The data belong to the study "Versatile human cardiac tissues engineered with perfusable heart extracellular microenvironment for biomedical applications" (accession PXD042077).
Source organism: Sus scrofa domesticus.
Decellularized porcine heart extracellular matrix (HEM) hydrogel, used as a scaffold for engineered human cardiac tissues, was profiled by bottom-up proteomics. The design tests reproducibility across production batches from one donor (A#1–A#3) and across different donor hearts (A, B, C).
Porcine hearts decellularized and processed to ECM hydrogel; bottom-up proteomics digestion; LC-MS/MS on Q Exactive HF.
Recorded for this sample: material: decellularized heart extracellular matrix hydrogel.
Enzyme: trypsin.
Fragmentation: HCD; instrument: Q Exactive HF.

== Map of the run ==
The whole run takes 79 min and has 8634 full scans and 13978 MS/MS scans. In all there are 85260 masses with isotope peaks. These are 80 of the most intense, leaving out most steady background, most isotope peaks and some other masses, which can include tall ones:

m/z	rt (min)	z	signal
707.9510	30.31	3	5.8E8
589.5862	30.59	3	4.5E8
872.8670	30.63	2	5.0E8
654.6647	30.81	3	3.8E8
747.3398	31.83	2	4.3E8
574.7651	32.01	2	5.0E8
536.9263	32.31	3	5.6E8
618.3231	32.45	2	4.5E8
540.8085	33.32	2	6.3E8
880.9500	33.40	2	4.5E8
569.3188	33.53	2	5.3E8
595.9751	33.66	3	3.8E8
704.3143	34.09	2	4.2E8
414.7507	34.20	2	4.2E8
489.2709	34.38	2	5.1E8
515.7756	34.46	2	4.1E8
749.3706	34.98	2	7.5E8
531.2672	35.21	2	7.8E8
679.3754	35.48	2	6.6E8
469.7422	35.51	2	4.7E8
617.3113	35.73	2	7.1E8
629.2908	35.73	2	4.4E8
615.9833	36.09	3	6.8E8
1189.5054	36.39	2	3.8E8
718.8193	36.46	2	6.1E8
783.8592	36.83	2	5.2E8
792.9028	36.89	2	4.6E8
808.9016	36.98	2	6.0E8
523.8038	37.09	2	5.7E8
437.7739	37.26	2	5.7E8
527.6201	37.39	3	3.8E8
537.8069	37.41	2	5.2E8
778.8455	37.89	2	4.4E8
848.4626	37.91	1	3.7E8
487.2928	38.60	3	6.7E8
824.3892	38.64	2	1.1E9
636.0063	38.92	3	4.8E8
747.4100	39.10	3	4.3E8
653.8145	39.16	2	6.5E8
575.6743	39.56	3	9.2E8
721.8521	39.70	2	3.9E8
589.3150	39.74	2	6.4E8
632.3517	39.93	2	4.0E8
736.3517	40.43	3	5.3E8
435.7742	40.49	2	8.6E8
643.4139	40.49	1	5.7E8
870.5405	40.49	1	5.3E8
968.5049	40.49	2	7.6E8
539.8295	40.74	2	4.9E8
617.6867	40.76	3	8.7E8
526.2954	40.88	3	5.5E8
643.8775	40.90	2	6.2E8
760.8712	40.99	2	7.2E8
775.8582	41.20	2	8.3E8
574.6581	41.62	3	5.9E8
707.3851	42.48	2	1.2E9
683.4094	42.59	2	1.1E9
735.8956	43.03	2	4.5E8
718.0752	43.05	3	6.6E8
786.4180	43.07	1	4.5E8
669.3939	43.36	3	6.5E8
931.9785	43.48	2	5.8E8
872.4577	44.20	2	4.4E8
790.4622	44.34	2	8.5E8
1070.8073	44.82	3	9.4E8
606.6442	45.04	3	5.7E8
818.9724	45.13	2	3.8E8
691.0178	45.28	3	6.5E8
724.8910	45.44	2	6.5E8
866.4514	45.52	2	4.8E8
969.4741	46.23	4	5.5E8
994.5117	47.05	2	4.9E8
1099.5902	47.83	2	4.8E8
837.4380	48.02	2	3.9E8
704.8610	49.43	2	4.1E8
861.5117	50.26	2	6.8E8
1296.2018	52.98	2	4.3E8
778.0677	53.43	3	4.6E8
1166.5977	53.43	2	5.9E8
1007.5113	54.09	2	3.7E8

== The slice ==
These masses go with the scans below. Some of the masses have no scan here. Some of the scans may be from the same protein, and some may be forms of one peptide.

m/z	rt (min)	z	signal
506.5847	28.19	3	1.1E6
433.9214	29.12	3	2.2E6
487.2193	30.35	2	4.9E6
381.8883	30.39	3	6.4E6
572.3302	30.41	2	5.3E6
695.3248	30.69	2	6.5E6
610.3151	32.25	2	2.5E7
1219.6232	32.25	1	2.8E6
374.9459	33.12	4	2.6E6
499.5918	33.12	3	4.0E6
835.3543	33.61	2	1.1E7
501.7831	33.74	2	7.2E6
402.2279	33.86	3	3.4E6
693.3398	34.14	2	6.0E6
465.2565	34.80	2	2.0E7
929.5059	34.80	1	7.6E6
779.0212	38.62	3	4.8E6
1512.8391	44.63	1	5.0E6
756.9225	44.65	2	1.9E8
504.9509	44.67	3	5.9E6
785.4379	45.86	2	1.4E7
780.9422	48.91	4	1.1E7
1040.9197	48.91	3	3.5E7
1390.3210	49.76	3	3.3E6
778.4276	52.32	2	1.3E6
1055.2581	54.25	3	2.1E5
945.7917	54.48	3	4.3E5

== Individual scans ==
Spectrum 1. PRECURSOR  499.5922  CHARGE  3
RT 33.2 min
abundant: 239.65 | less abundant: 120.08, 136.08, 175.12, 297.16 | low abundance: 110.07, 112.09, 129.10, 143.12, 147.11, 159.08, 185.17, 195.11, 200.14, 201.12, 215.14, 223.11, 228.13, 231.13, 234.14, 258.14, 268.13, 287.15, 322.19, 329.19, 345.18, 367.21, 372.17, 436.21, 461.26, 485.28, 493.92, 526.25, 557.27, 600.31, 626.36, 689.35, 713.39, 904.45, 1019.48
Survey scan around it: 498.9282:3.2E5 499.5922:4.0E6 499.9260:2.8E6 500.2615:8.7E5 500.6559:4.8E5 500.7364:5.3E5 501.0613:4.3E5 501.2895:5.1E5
Top candidate: NLRLEYDDFRR
Confidence in the match: 99%
Not ruled out: -
Protein: Desmoplakin (DSP, A0A8D1A3U5)
Peak identities: imm. R-NH3 112.09; imm. F 120.08; imm. Y 136.08; y1+ 175.12; a2+ 200.14; b2+ 228.13; y3-NH3++ 231.13; y3++ 239.65; y4++ 297.16; b3-NH3+ 367.21; y6++ 436.21; y3-NH3+ 461.26; precursor-NH3+++ 493.92; y8++ 557.27; b5+ 626.36; b7+ 904.45; b8+ 1019.48

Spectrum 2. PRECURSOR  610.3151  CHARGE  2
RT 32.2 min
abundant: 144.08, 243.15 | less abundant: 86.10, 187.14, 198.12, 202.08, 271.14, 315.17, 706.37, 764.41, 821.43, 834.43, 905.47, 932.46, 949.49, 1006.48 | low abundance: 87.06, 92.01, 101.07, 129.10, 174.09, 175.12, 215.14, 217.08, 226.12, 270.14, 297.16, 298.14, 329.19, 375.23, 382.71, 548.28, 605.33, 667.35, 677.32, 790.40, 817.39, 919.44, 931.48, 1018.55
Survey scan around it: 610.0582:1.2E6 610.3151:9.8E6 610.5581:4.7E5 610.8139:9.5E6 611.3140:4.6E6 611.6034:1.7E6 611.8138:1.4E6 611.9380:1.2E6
Top candidate: NSLAQTTESLR
Confidence in the match: 90%
Not ruled out: -
Protein: Desmoplakin (DSP, A0A8D1A3U5)
Peak identities: imm. L/I 86.10; a1+ 87.06; imm. Q 101.07; a2+ 174.09; y1+ 175.12; b2+ 202.08; b3-H2O+ 297.16; b3-NH3+ 298.14; b3+ 315.17; y3+ 375.23; y5+ 605.33; y6+ 706.37; y7+ 834.43; y8+ 905.47; y9+ 1018.55
Probable co-eluting peptide: TLSELESQTGR, charge 2, m/z 610.81; its peaks: b2+ 215.14; y5+ 548.28; y6+ 677.32; y7+ 790.40; y9+ 1006.48

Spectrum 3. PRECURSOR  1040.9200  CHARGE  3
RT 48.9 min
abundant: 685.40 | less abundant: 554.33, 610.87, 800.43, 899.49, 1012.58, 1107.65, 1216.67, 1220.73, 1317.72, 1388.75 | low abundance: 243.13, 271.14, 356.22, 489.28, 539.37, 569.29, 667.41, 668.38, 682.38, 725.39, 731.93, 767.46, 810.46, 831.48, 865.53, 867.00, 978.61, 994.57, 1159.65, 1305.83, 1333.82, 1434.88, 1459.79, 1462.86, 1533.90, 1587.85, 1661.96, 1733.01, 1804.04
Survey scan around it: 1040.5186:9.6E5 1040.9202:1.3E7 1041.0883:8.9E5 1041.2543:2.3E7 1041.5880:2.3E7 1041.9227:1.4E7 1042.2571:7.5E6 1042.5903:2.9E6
Top candidate: IGLVRPGTALELLEAQAATGFIVDPVSNLR
Confidence in the match: 99%
Not ruled out: -
Protein: Desmoplakin (DSP, A0A8D1A3U5)
Peak identities: int LE 243.13; int AQA 271.14; int LEL 356.22; y4+ 489.28; b5+ 539.37; b11++ 554.33; int PGTALE 569.29; b12++ 610.87; b13++ 667.41; y6+ 685.40; b14++ 731.93; b15++ 767.46; y7+ 800.43; b16++ 831.48; b9+ 865.53; b17++ 867.00; y8+ 899.49; b10+ 978.61; y9-H2O+ 994.57; y9+ 1012.58; b11+ 1107.65; y10+ 1159.65; y11+ 1216.67; b12+ 1220.73; a13+ 1305.83; y12+ 1317.72; b13+ 1333.82; y13+ 1388.75; y14+ 1459.79; b14+ 1462.86; b15+ 1533.90; y15+ 1587.85; b16+ 1661.96; b17+ 1733.01; b18+ 1804.04

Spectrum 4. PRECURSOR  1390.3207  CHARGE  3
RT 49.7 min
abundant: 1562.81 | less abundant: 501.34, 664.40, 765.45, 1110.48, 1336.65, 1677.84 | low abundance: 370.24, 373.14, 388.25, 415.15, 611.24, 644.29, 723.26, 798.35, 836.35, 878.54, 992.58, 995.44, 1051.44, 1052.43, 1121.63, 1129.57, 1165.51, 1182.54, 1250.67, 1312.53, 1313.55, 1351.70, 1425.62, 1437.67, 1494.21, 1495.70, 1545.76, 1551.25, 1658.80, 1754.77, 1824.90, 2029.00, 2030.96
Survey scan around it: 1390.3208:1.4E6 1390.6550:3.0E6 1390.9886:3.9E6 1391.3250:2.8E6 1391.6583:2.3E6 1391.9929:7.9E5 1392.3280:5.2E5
Top candidate: GYFNEELSEILSDPSDDTKGFFDPNTEENLTYLQLK
Confidence in the match: 99%
Not ruled out: -
Protein: Desmoplakin (DSP, A0A8D1A3U5)
Peak identities: y3-H2O+ 370.24; int NEE 373.14; y3+ 388.25; int DPSD 415.15; y4+ 501.34; b5+ 611.24; int PSDDTK 644.29; y5+ 664.40; b6-NH3+ 723.26; y6+ 765.45; b7-NH3+ 836.35; y7+ 878.54; y8+ 992.58; b9-H2O+ 1051.44; b9-NH3+ 1052.43; y9+ 1121.63; y19++ 1129.57; b10-NH3+ 1165.51; b10+ 1182.54; y10+ 1250.67; y23++ 1336.65; y11+ 1351.70; y25++ 1437.67; y26++ 1494.21; y13-NH3+ 1545.76; y13+ 1562.81; y29++ 1658.80; y14+ 1677.84; y15+ 1824.90; y17+ 2029.00

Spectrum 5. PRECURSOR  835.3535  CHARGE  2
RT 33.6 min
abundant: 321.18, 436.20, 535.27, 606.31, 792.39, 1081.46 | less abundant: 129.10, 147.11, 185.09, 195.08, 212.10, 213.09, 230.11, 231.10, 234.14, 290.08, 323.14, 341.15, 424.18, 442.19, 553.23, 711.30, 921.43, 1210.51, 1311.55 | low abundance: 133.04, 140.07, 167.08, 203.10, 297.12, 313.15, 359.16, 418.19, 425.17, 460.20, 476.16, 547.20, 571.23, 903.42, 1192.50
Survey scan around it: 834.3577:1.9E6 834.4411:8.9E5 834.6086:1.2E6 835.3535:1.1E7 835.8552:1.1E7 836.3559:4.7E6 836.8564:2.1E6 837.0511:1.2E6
Top candidate: ETQTEC[Carbamidomethyl]EWAVDSSK
Confidence in the match: 99%
Not ruled out: -
Protein: Desmoplakin (DSP, A0A8D1A3U5)
Peak identities: y1-H2O+ 129.10; imm. C(cam) 133.04; y1+ 147.11; a2+ 203.10; int TQ-H2O 212.10; b2-H2O+ 213.09; int TQ 230.11; b2+ 231.10; y2+ 234.14; int EC[Carbamidomethyl] 290.08; y3+ 321.18; b3-H2O+ 341.15; b3+ 359.16; y4-H2O+ 418.19; y4+ 436.20; b4-H2O+ 442.19; b4+ 460.20; int C[Carbamidomethyl]EW 476.16; y5+ 535.27; int C[Carbamidomethyl]EWA 547.20; b5-H2O+ 571.23; y6+ 606.31; y12-H2O++ 711.30; y7+ 792.39; y8-H2O+ 903.42; y8+ 921.43; y9+ 1081.46; y10-H2O+ 1192.50; y10+ 1210.51; y11+ 1311.55

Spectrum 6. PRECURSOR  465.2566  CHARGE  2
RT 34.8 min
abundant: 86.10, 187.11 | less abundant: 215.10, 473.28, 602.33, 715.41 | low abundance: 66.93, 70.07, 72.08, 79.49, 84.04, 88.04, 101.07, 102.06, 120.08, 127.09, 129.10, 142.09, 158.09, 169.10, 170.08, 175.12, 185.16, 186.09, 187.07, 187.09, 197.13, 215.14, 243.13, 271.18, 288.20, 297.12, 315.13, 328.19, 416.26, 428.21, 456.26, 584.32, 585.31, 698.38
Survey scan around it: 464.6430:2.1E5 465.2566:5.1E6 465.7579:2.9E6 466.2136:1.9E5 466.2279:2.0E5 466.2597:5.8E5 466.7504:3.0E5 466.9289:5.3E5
Top candidate: DVLEGQLR
Confidence in the match: 99%
Not ruled out: -
Protein: Desmoplakin (DSP, A0A8D1A3U5)
Peak identities: imm. V 72.08; imm. E-H2O 84.04; imm. L/I 86.10; a1+ 88.04; imm. Q 101.07; imm. E 102.06; y1-NH3+ 158.09; y1+ 175.12; int GQ 186.09; int EG 187.07; a2+ 187.11; b2+ 215.10; int LE-CO 215.14; int LE 243.13; y2-NH3+ 271.18; y2+ 288.20; int EGQ-H2O 297.12; int EGQ 315.13; b3+ 328.19; y3+ 416.26; int LEGQ 428.21; precursor-H2O++ 456.26; y4+ 473.28; y5-H2O+ 584.32; y5+ 602.33; y6-NH3+ 698.38; y6+ 715.41

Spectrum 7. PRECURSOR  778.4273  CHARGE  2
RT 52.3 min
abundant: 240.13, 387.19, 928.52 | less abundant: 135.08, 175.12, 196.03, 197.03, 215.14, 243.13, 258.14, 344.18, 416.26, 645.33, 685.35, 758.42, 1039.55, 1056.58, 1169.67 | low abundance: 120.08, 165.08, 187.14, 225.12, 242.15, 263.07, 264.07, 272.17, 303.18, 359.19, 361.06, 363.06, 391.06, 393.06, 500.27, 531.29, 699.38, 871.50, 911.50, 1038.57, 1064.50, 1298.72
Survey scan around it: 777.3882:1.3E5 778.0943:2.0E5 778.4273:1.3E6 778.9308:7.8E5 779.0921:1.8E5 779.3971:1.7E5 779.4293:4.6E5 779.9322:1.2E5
Top candidate: [Carbamyl]-TLELQGLINDLQR
Confidence in the match: 90%
Not ruled out: -
Protein: Desmoplakin (DSP, A0A8D1A3U5)
Peak identities: y1+ 175.12; int LE-CO 215.14; int LE-H2O 225.12; b2-H2O+ 240.13; int LQ 242.15; int LE 243.13; b2+ 258.14; y2+ 303.18; a3+ 359.19; b3+ 387.19; y3+ 416.26; b4+ 500.27; y4+ 531.29; y5+ 645.33; b6+ 685.35; y6+ 758.42; y7+ 871.50; y8-NH3+ 911.50; y8+ 928.52; y9-H2O+ 1038.57; y9-NH3+ 1039.55; y9+ 1056.58; y10+ 1169.67; y11+ 1298.72

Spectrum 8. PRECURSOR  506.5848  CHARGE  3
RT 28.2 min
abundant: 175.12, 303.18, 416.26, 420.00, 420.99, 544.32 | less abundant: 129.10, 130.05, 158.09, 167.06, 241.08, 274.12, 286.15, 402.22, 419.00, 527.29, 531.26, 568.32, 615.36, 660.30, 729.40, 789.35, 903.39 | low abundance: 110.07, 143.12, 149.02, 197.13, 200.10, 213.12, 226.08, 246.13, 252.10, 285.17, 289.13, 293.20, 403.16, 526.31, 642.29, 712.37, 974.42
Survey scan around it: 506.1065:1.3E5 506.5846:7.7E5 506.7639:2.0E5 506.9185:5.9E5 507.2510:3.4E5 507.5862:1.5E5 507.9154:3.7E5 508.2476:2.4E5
Top candidate: KC[Carbamidomethyl]LEEENAQLQR
Confidence in the match: 99%
Not ruled out: -
Protein: Desmoplakin (DSP, A0A8D1A3U5)
Peak identities: y1-NH3+ 158.09; y1+ 175.12; int AQ 200.10; int C[Carbamidomethyl]L-CO 246.13; int C[Carbamidomethyl]L 274.12; y2-H2O+ 285.17; y2-NH3+ 286.15; b2+ 289.13; y2+ 303.18; b3+ 402.22; int C[Carbamidomethyl]LE 403.16; y3+ 416.26; y4-H2O+ 526.31; y4-NH3+ 527.29; b4+ 531.26; y4+ 544.32; y5+ 615.36; b5-H2O+ 642.29; b5+ 660.30; y6-NH3+ 712.37; y6+ 729.40; b6+ 789.35; b7+ 903.39; b8+ 974.42

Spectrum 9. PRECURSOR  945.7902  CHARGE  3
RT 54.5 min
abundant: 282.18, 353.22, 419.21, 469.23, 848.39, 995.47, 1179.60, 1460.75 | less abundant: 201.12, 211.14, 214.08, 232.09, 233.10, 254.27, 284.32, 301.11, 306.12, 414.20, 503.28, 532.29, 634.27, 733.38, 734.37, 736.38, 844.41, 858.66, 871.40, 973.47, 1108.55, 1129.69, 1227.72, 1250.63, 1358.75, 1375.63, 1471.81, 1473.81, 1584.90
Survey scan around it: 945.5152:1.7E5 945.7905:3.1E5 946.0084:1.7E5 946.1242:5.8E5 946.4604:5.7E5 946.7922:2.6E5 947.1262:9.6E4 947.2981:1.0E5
Top candidate: [Carbamidomethyl]-SSSLSDPLEEWSPIAAIFDTENLEK
Confidence in the match: 35%
Not ruled out: -
Protein: Desmoplakin (DSP, A0A8D1A3U5), if the peptide is right
Peak identities: int SL 201.12; int PL 211.14; b2-H2O+ 214.08; b2+ 232.09; int PIA 282.18; b3-H2O+ 301.11; int PIAA 353.22; b4-H2O+ 414.20; int PLEE 469.23; y4+ 503.28; b6+ 634.27; y6+ 733.38; b8+ 844.41; y7+ 848.39; y8+ 995.47; y9+ 1108.55; y10+ 1179.60; y11+ 1250.63; y13+ 1460.75

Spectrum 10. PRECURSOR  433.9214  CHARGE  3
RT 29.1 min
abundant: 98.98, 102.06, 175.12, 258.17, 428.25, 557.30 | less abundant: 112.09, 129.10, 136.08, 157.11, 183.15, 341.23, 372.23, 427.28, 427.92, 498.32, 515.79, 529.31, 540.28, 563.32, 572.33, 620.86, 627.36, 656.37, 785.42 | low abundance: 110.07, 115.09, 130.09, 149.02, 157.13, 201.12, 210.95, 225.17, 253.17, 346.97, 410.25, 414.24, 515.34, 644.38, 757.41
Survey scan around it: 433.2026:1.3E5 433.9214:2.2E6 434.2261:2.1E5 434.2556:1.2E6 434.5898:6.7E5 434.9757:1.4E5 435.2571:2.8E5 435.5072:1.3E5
Top candidate: RLASEVEALRR
Confidence in the match: 99%
Not ruled out: -
Protein: Desmoplakin (DSP, A0A8D1A3U5)
Peak identities: imm. E 102.06; imm. R-NH3 112.09; y1-H2O+ 157.11; y1+ 175.12; b2-NH3+ 253.17; y4++ 258.17; b3+ 341.23; y6++ 372.23; b4-H2O+ 410.25; y3-NH3+ 427.28; precursor-H2O+++ 427.92; precursor-NH3+++ 428.25; y4-NH3+ 498.32; y4+ 515.34; y9++ 515.79; a5+ 529.31; b5-NH3+ 540.28; b5+ 557.30; b10++ 563.32; y10++ 572.33; y5-NH3+ 627.36; y5+ 644.38; b6+ 656.37; b7+ 785.42

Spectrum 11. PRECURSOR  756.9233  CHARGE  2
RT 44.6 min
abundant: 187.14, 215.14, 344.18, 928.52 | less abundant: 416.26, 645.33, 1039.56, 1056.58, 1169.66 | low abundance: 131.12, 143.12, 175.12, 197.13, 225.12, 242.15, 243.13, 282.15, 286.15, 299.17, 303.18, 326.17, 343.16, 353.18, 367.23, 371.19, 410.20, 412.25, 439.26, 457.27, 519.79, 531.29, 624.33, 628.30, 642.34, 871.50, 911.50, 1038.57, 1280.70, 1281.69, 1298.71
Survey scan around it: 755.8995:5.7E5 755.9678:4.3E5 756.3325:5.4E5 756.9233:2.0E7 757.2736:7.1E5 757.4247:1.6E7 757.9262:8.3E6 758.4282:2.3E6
Compared with scan 7, the neutral mass is about 43.01 Da lighter. Shared peaks include that scan's y3+, y4+, y5+, y7+, y8+, y9+, y10+ and y11+. Moved by the same mass: that scan's b2+ to 215.14, b3+ to 344.18, b4+ to 457.27, b6+ to 642.34.
Top candidate: TLELQGLINDLQR
Confidence in the match: 99%
Not ruled out: -
Protein: Desmoplakin (DSP, A0A8D1A3U5)
Peak identities: y1+ 175.12; a2+ 187.14; b2-H2O+ 197.13; b2+ 215.14; int LE-H2O 225.12; int LQ 242.15; int LE 243.13; y2-NH3+ 286.15; int LQG 299.17; y2+ 303.18; b3-H2O+ 326.17; int IND 343.16; b3+ 344.18; int ELQ-H2O 353.18; int ELQ 371.19; y3+ 416.26; b4-H2O+ 439.26; b4+ 457.27; y9-H2O++ 519.79; y4+ 531.29; b6-H2O+ 624.33; y5-NH3+ 628.30; b6+ 642.34; y5+ 645.33; y7+ 871.50; y8-NH3+ 911.50; y8+ 928.52; y9-H2O+ 1038.57; y9-NH3+ 1039.56; y9+ 1056.58; y10+ 1169.66; y11-H2O+ 1280.70; y11-NH3+ 1281.69; y11+ 1298.71

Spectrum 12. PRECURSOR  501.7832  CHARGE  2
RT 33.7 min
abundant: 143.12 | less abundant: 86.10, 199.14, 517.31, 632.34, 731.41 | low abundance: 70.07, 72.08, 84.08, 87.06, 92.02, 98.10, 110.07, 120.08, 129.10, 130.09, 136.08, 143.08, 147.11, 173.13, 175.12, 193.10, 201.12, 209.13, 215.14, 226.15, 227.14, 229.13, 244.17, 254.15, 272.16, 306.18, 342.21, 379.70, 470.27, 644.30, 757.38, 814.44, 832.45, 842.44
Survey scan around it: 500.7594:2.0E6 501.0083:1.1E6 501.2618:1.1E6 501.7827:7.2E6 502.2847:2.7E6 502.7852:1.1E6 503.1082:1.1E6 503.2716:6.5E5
Top candidate: [Carbamidomethyl]-LTVDSAIAR
Confidence in the match: 85%
Not ruled out: -
Protein: Desmoplakin (DSP, A0A8D1A3U5)
Peak identities: imm. V 72.08; imm. L/I 86.10; a1+ 143.12; int TV-CO 173.13; y1+ 175.12; int TV 201.12; y2-NH3+ 229.13; a2+ 244.17; b2-H2O+ 254.15; b2+ 272.16; y3-NH3+ 342.21; y5+ 517.31; y6+ 632.34; y7+ 731.41; y8-H2O+ 814.44; y8+ 832.45

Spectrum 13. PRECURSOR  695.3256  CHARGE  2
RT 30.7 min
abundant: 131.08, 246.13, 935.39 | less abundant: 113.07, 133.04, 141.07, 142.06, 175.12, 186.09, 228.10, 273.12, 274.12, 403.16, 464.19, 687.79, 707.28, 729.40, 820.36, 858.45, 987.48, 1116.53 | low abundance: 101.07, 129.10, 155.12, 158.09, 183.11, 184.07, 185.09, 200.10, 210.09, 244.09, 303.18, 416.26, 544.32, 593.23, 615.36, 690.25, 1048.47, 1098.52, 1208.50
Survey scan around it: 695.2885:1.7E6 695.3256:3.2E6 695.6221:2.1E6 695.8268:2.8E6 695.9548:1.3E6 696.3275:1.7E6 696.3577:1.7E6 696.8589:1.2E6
Compared with scan 8, this peptide measures about 128.10 Da lighter. Shared peaks include that scan's y1+, y2+, y3+, y4+, y5+ and y6+. Shifted by that mass: that scan's b3+ to 274.12 (b2+ here), b4+ to 403.16 (b3+ here).
Top candidate: C[Carbamidomethyl]LEEENAQLQR
Confidence in the match: 99%
Not ruled out: -
Protein: Desmoplakin (DSP, A0A8D1A3U5)
Peak identities: imm. Q 101.07; a1+ 133.04; y1-NH3+ 158.09; y1+ 175.12; int NA 186.09; int AQ 200.10; int EN 244.09; a2+ 246.13; b2+ 274.12; y2+ 303.18; b3+ 403.16; y3+ 416.26; y4+ 544.32; y5+ 615.36; y6+ 729.40; y7+ 858.45; y8+ 987.48; y9-H2O+ 1098.52; y9+ 1116.53

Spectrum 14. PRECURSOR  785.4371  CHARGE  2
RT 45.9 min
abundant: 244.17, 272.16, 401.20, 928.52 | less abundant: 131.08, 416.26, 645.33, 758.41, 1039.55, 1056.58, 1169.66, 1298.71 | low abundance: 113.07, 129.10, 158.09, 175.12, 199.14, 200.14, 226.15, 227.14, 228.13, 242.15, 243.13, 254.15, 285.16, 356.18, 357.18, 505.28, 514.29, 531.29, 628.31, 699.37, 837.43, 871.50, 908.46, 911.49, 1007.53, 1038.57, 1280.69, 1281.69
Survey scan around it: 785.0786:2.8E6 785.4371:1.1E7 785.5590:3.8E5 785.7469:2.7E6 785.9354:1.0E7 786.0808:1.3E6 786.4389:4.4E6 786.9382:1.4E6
Against scan 11, this peptide measures about 57.03 Da heavier. Recurring here: that scan's y3+, y4+, y5+, y7+, y8+, y9+, y10+ and y11+. Moved by the same mass: that scan's b2+ to 272.16, b3+ to 401.20, b4+ to 514.29, b6+ to 699.37.
Top candidate: [Carbamidomethyl]-TLELQGLINDLQR
Confidence in the match: 60%
Not ruled out: -
Protein: Desmoplakin (DSP, A0A8D1A3U5), if the peptide is right
Peak identities: a1+ 131.08; y1-NH3+ 158.09; y1+ 175.12; int IN-CO 200.14; int IN 228.13; int LQ 242.15; int LE 243.13; a2+ 244.17; b2-H2O+ 254.15; b2+ 272.16; int DLQ 357.18; b3+ 401.20; y3+ 416.26; b4+ 514.29; y4+ 531.29; y5-NH3+ 628.31; y5+ 645.33; b6+ 699.37; y6+ 758.41; y7+ 871.50; y8-NH3+ 911.49; y8+ 928.52; y9-H2O+ 1038.57; y9-NH3+ 1039.55; y9+ 1056.58; y10+ 1169.66; y11-H2O+ 1280.69; y11-NH3+ 1281.69; y11+ 1298.71

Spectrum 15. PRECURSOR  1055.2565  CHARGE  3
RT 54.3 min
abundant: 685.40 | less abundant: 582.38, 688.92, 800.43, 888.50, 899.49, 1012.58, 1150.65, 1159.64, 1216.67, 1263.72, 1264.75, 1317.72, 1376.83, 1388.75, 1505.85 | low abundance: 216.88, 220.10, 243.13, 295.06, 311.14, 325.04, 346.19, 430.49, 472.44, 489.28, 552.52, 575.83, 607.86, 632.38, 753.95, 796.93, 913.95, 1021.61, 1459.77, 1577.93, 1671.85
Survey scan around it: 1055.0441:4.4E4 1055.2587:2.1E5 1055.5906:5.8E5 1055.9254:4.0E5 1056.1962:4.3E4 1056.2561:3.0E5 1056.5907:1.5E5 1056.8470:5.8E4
Against scan 3, this peptide measures about 43.01 Da heavier. Shared peaks include scan 3's y7+, y8+, y9+, y10+, y11+, y12+, y13+ and y14+. Shifted by that mass, divided by the ion's charge: scan 3's b5+ to 582.38, b10+ to 1021.61, b11+ to 1150.65, b11++ to 575.83, b12+ to 1263.72.
Top candidate: [Carbamyl]-IGLVRPGTALELLEAQAATGFIVDPVSNLR
Confidence in the match: 65%
Not ruled out: -
Protein: Desmoplakin (DSP, A0A8D1A3U5), if the peptide is right
Peak identities: int LE 243.13; y4+ 489.28; b11++ 575.83; b5+ 582.38; b12++ 632.38; y6+ 685.40; b13++ 688.92; y7+ 800.43; b17++ 888.50; y8+ 899.49; y9+ 1012.58; b10+ 1021.61; b11+ 1150.65; y10+ 1159.64; y11+ 1216.67; b12+ 1263.72; y12+ 1317.72; b13+ 1376.83; y13+ 1388.75; y14+ 1459.77; b14+ 1505.85

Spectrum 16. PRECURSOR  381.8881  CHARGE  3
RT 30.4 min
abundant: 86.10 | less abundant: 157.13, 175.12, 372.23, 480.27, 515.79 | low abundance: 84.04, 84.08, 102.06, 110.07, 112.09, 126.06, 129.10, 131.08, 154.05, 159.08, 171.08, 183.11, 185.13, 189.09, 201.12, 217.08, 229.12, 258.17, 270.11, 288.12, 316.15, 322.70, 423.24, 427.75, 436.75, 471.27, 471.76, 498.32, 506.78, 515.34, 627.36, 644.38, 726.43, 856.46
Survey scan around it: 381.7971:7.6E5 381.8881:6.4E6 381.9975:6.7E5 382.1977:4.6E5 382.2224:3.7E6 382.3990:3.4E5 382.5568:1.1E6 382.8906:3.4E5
Relative to scan 10, this peptide measures about 156.10 Da lighter. Recurring here: scan 10's y1+, y4+, y4++, y5+, y6++ and y9++. Moved by the same mass: scan 10's b3+ to 185.13 (b2+ here).
Top candidate: LASEVEALRR
Confidence in the match: 99%
Not ruled out: -
Protein: Desmoplakin (DSP, A0A8D1A3U5)
Peak identities: imm. E-H2O 84.04; imm. L/I 86.10; imm. E 102.06; imm. R-NH3 112.09; int AS-CO 131.08; a2+ 157.13; int AS 159.08; y1+ 175.12; b2+ 185.13; int SE-CO 189.09; int EV-CO 201.12; int SE 217.08; int EV 229.12; y4++ 258.17; int ASE-H2O 270.11; int ASE 288.12; int SEV 316.15; y5++ 322.70; y6++ 372.23; y7-H2O++ 427.75; y7++ 436.75; y8-H2O++ 471.27; y8++ 480.27; y4-NH3+ 498.32; y9-H2O++ 506.78; y4+ 515.34; y9++ 515.79; y5-NH3+ 627.36; y5+ 644.38; y6-NH3+ 726.43

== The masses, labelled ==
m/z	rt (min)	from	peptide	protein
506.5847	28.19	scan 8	KC[Carbamidomethyl]LEEENAQLQR	DSP
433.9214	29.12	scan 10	RLASEVEALRR	DSP
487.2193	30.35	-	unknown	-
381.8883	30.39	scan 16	LASEVEALRR	DSP
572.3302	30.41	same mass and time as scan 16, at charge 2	LASEVEALRR	DSP
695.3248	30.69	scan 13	C[Carbamidomethyl]LEEENAQLQR	DSP
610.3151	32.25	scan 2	NSLAQTTESLR	DSP
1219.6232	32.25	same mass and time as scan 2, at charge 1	NSLAQTTESLR	DSP
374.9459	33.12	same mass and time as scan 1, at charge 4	NLRLEYDDFRR	DSP
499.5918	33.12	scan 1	NLRLEYDDFRR	DSP
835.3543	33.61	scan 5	ETQTEC[Carbamidomethyl]EWAVDSSK	DSP
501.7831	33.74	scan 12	[Carbamidomethyl]-LTVDSAIAR	DSP
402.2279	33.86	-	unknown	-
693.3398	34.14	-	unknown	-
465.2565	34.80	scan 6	DVLEGQLR	DSP
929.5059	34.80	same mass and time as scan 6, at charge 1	DVLEGQLR	DSP
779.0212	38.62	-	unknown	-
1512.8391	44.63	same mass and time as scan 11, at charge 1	TLELQGLINDLQR	DSP
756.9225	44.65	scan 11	TLELQGLINDLQR	DSP
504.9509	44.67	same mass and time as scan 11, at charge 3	TLELQGLINDLQR	DSP
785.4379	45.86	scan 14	[Carbamidomethyl]-TLELQGLINDLQR (uncertain)	DSP, if the peptide is right
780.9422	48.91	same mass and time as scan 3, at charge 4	IGLVRPGTALELLEAQAATGFIVDPVSNLR	DSP
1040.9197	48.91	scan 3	IGLVRPGTALELLEAQAATGFIVDPVSNLR	DSP
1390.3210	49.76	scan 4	GYFNEELSEILSDPSDDTKGFFDPNTEENLTYLQLK	DSP
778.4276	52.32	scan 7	[Carbamyl]-TLELQGLINDLQR	DSP
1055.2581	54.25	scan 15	[Carbamyl]-IGLVRPGTALELLEAQAATGFIVDPVSNLR (uncertain)	DSP, if the peptide is right
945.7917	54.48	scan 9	[Carbamidomethyl]-SSSLSDPLEEWSPIAAIFDTENLEK (only a guess)	DSP, if the peptide is right

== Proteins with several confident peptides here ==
- Scans 1, 2, 3, 4, 5, 6, 7, 8, 10, 11, 12, 13 and 16: 12 peptides of Desmoplakin (DSP, A0A8D1A3U5). These scans cover residues 1423-1433, 1507-1518, 1647-1654, 1665-1675, 1735-1745, 1772-1784, 1961-1974, 2076-2084, 2289-2318 and 2404-2439 of its 2883 residues. Scans 9, 14 and 15 may belong here too.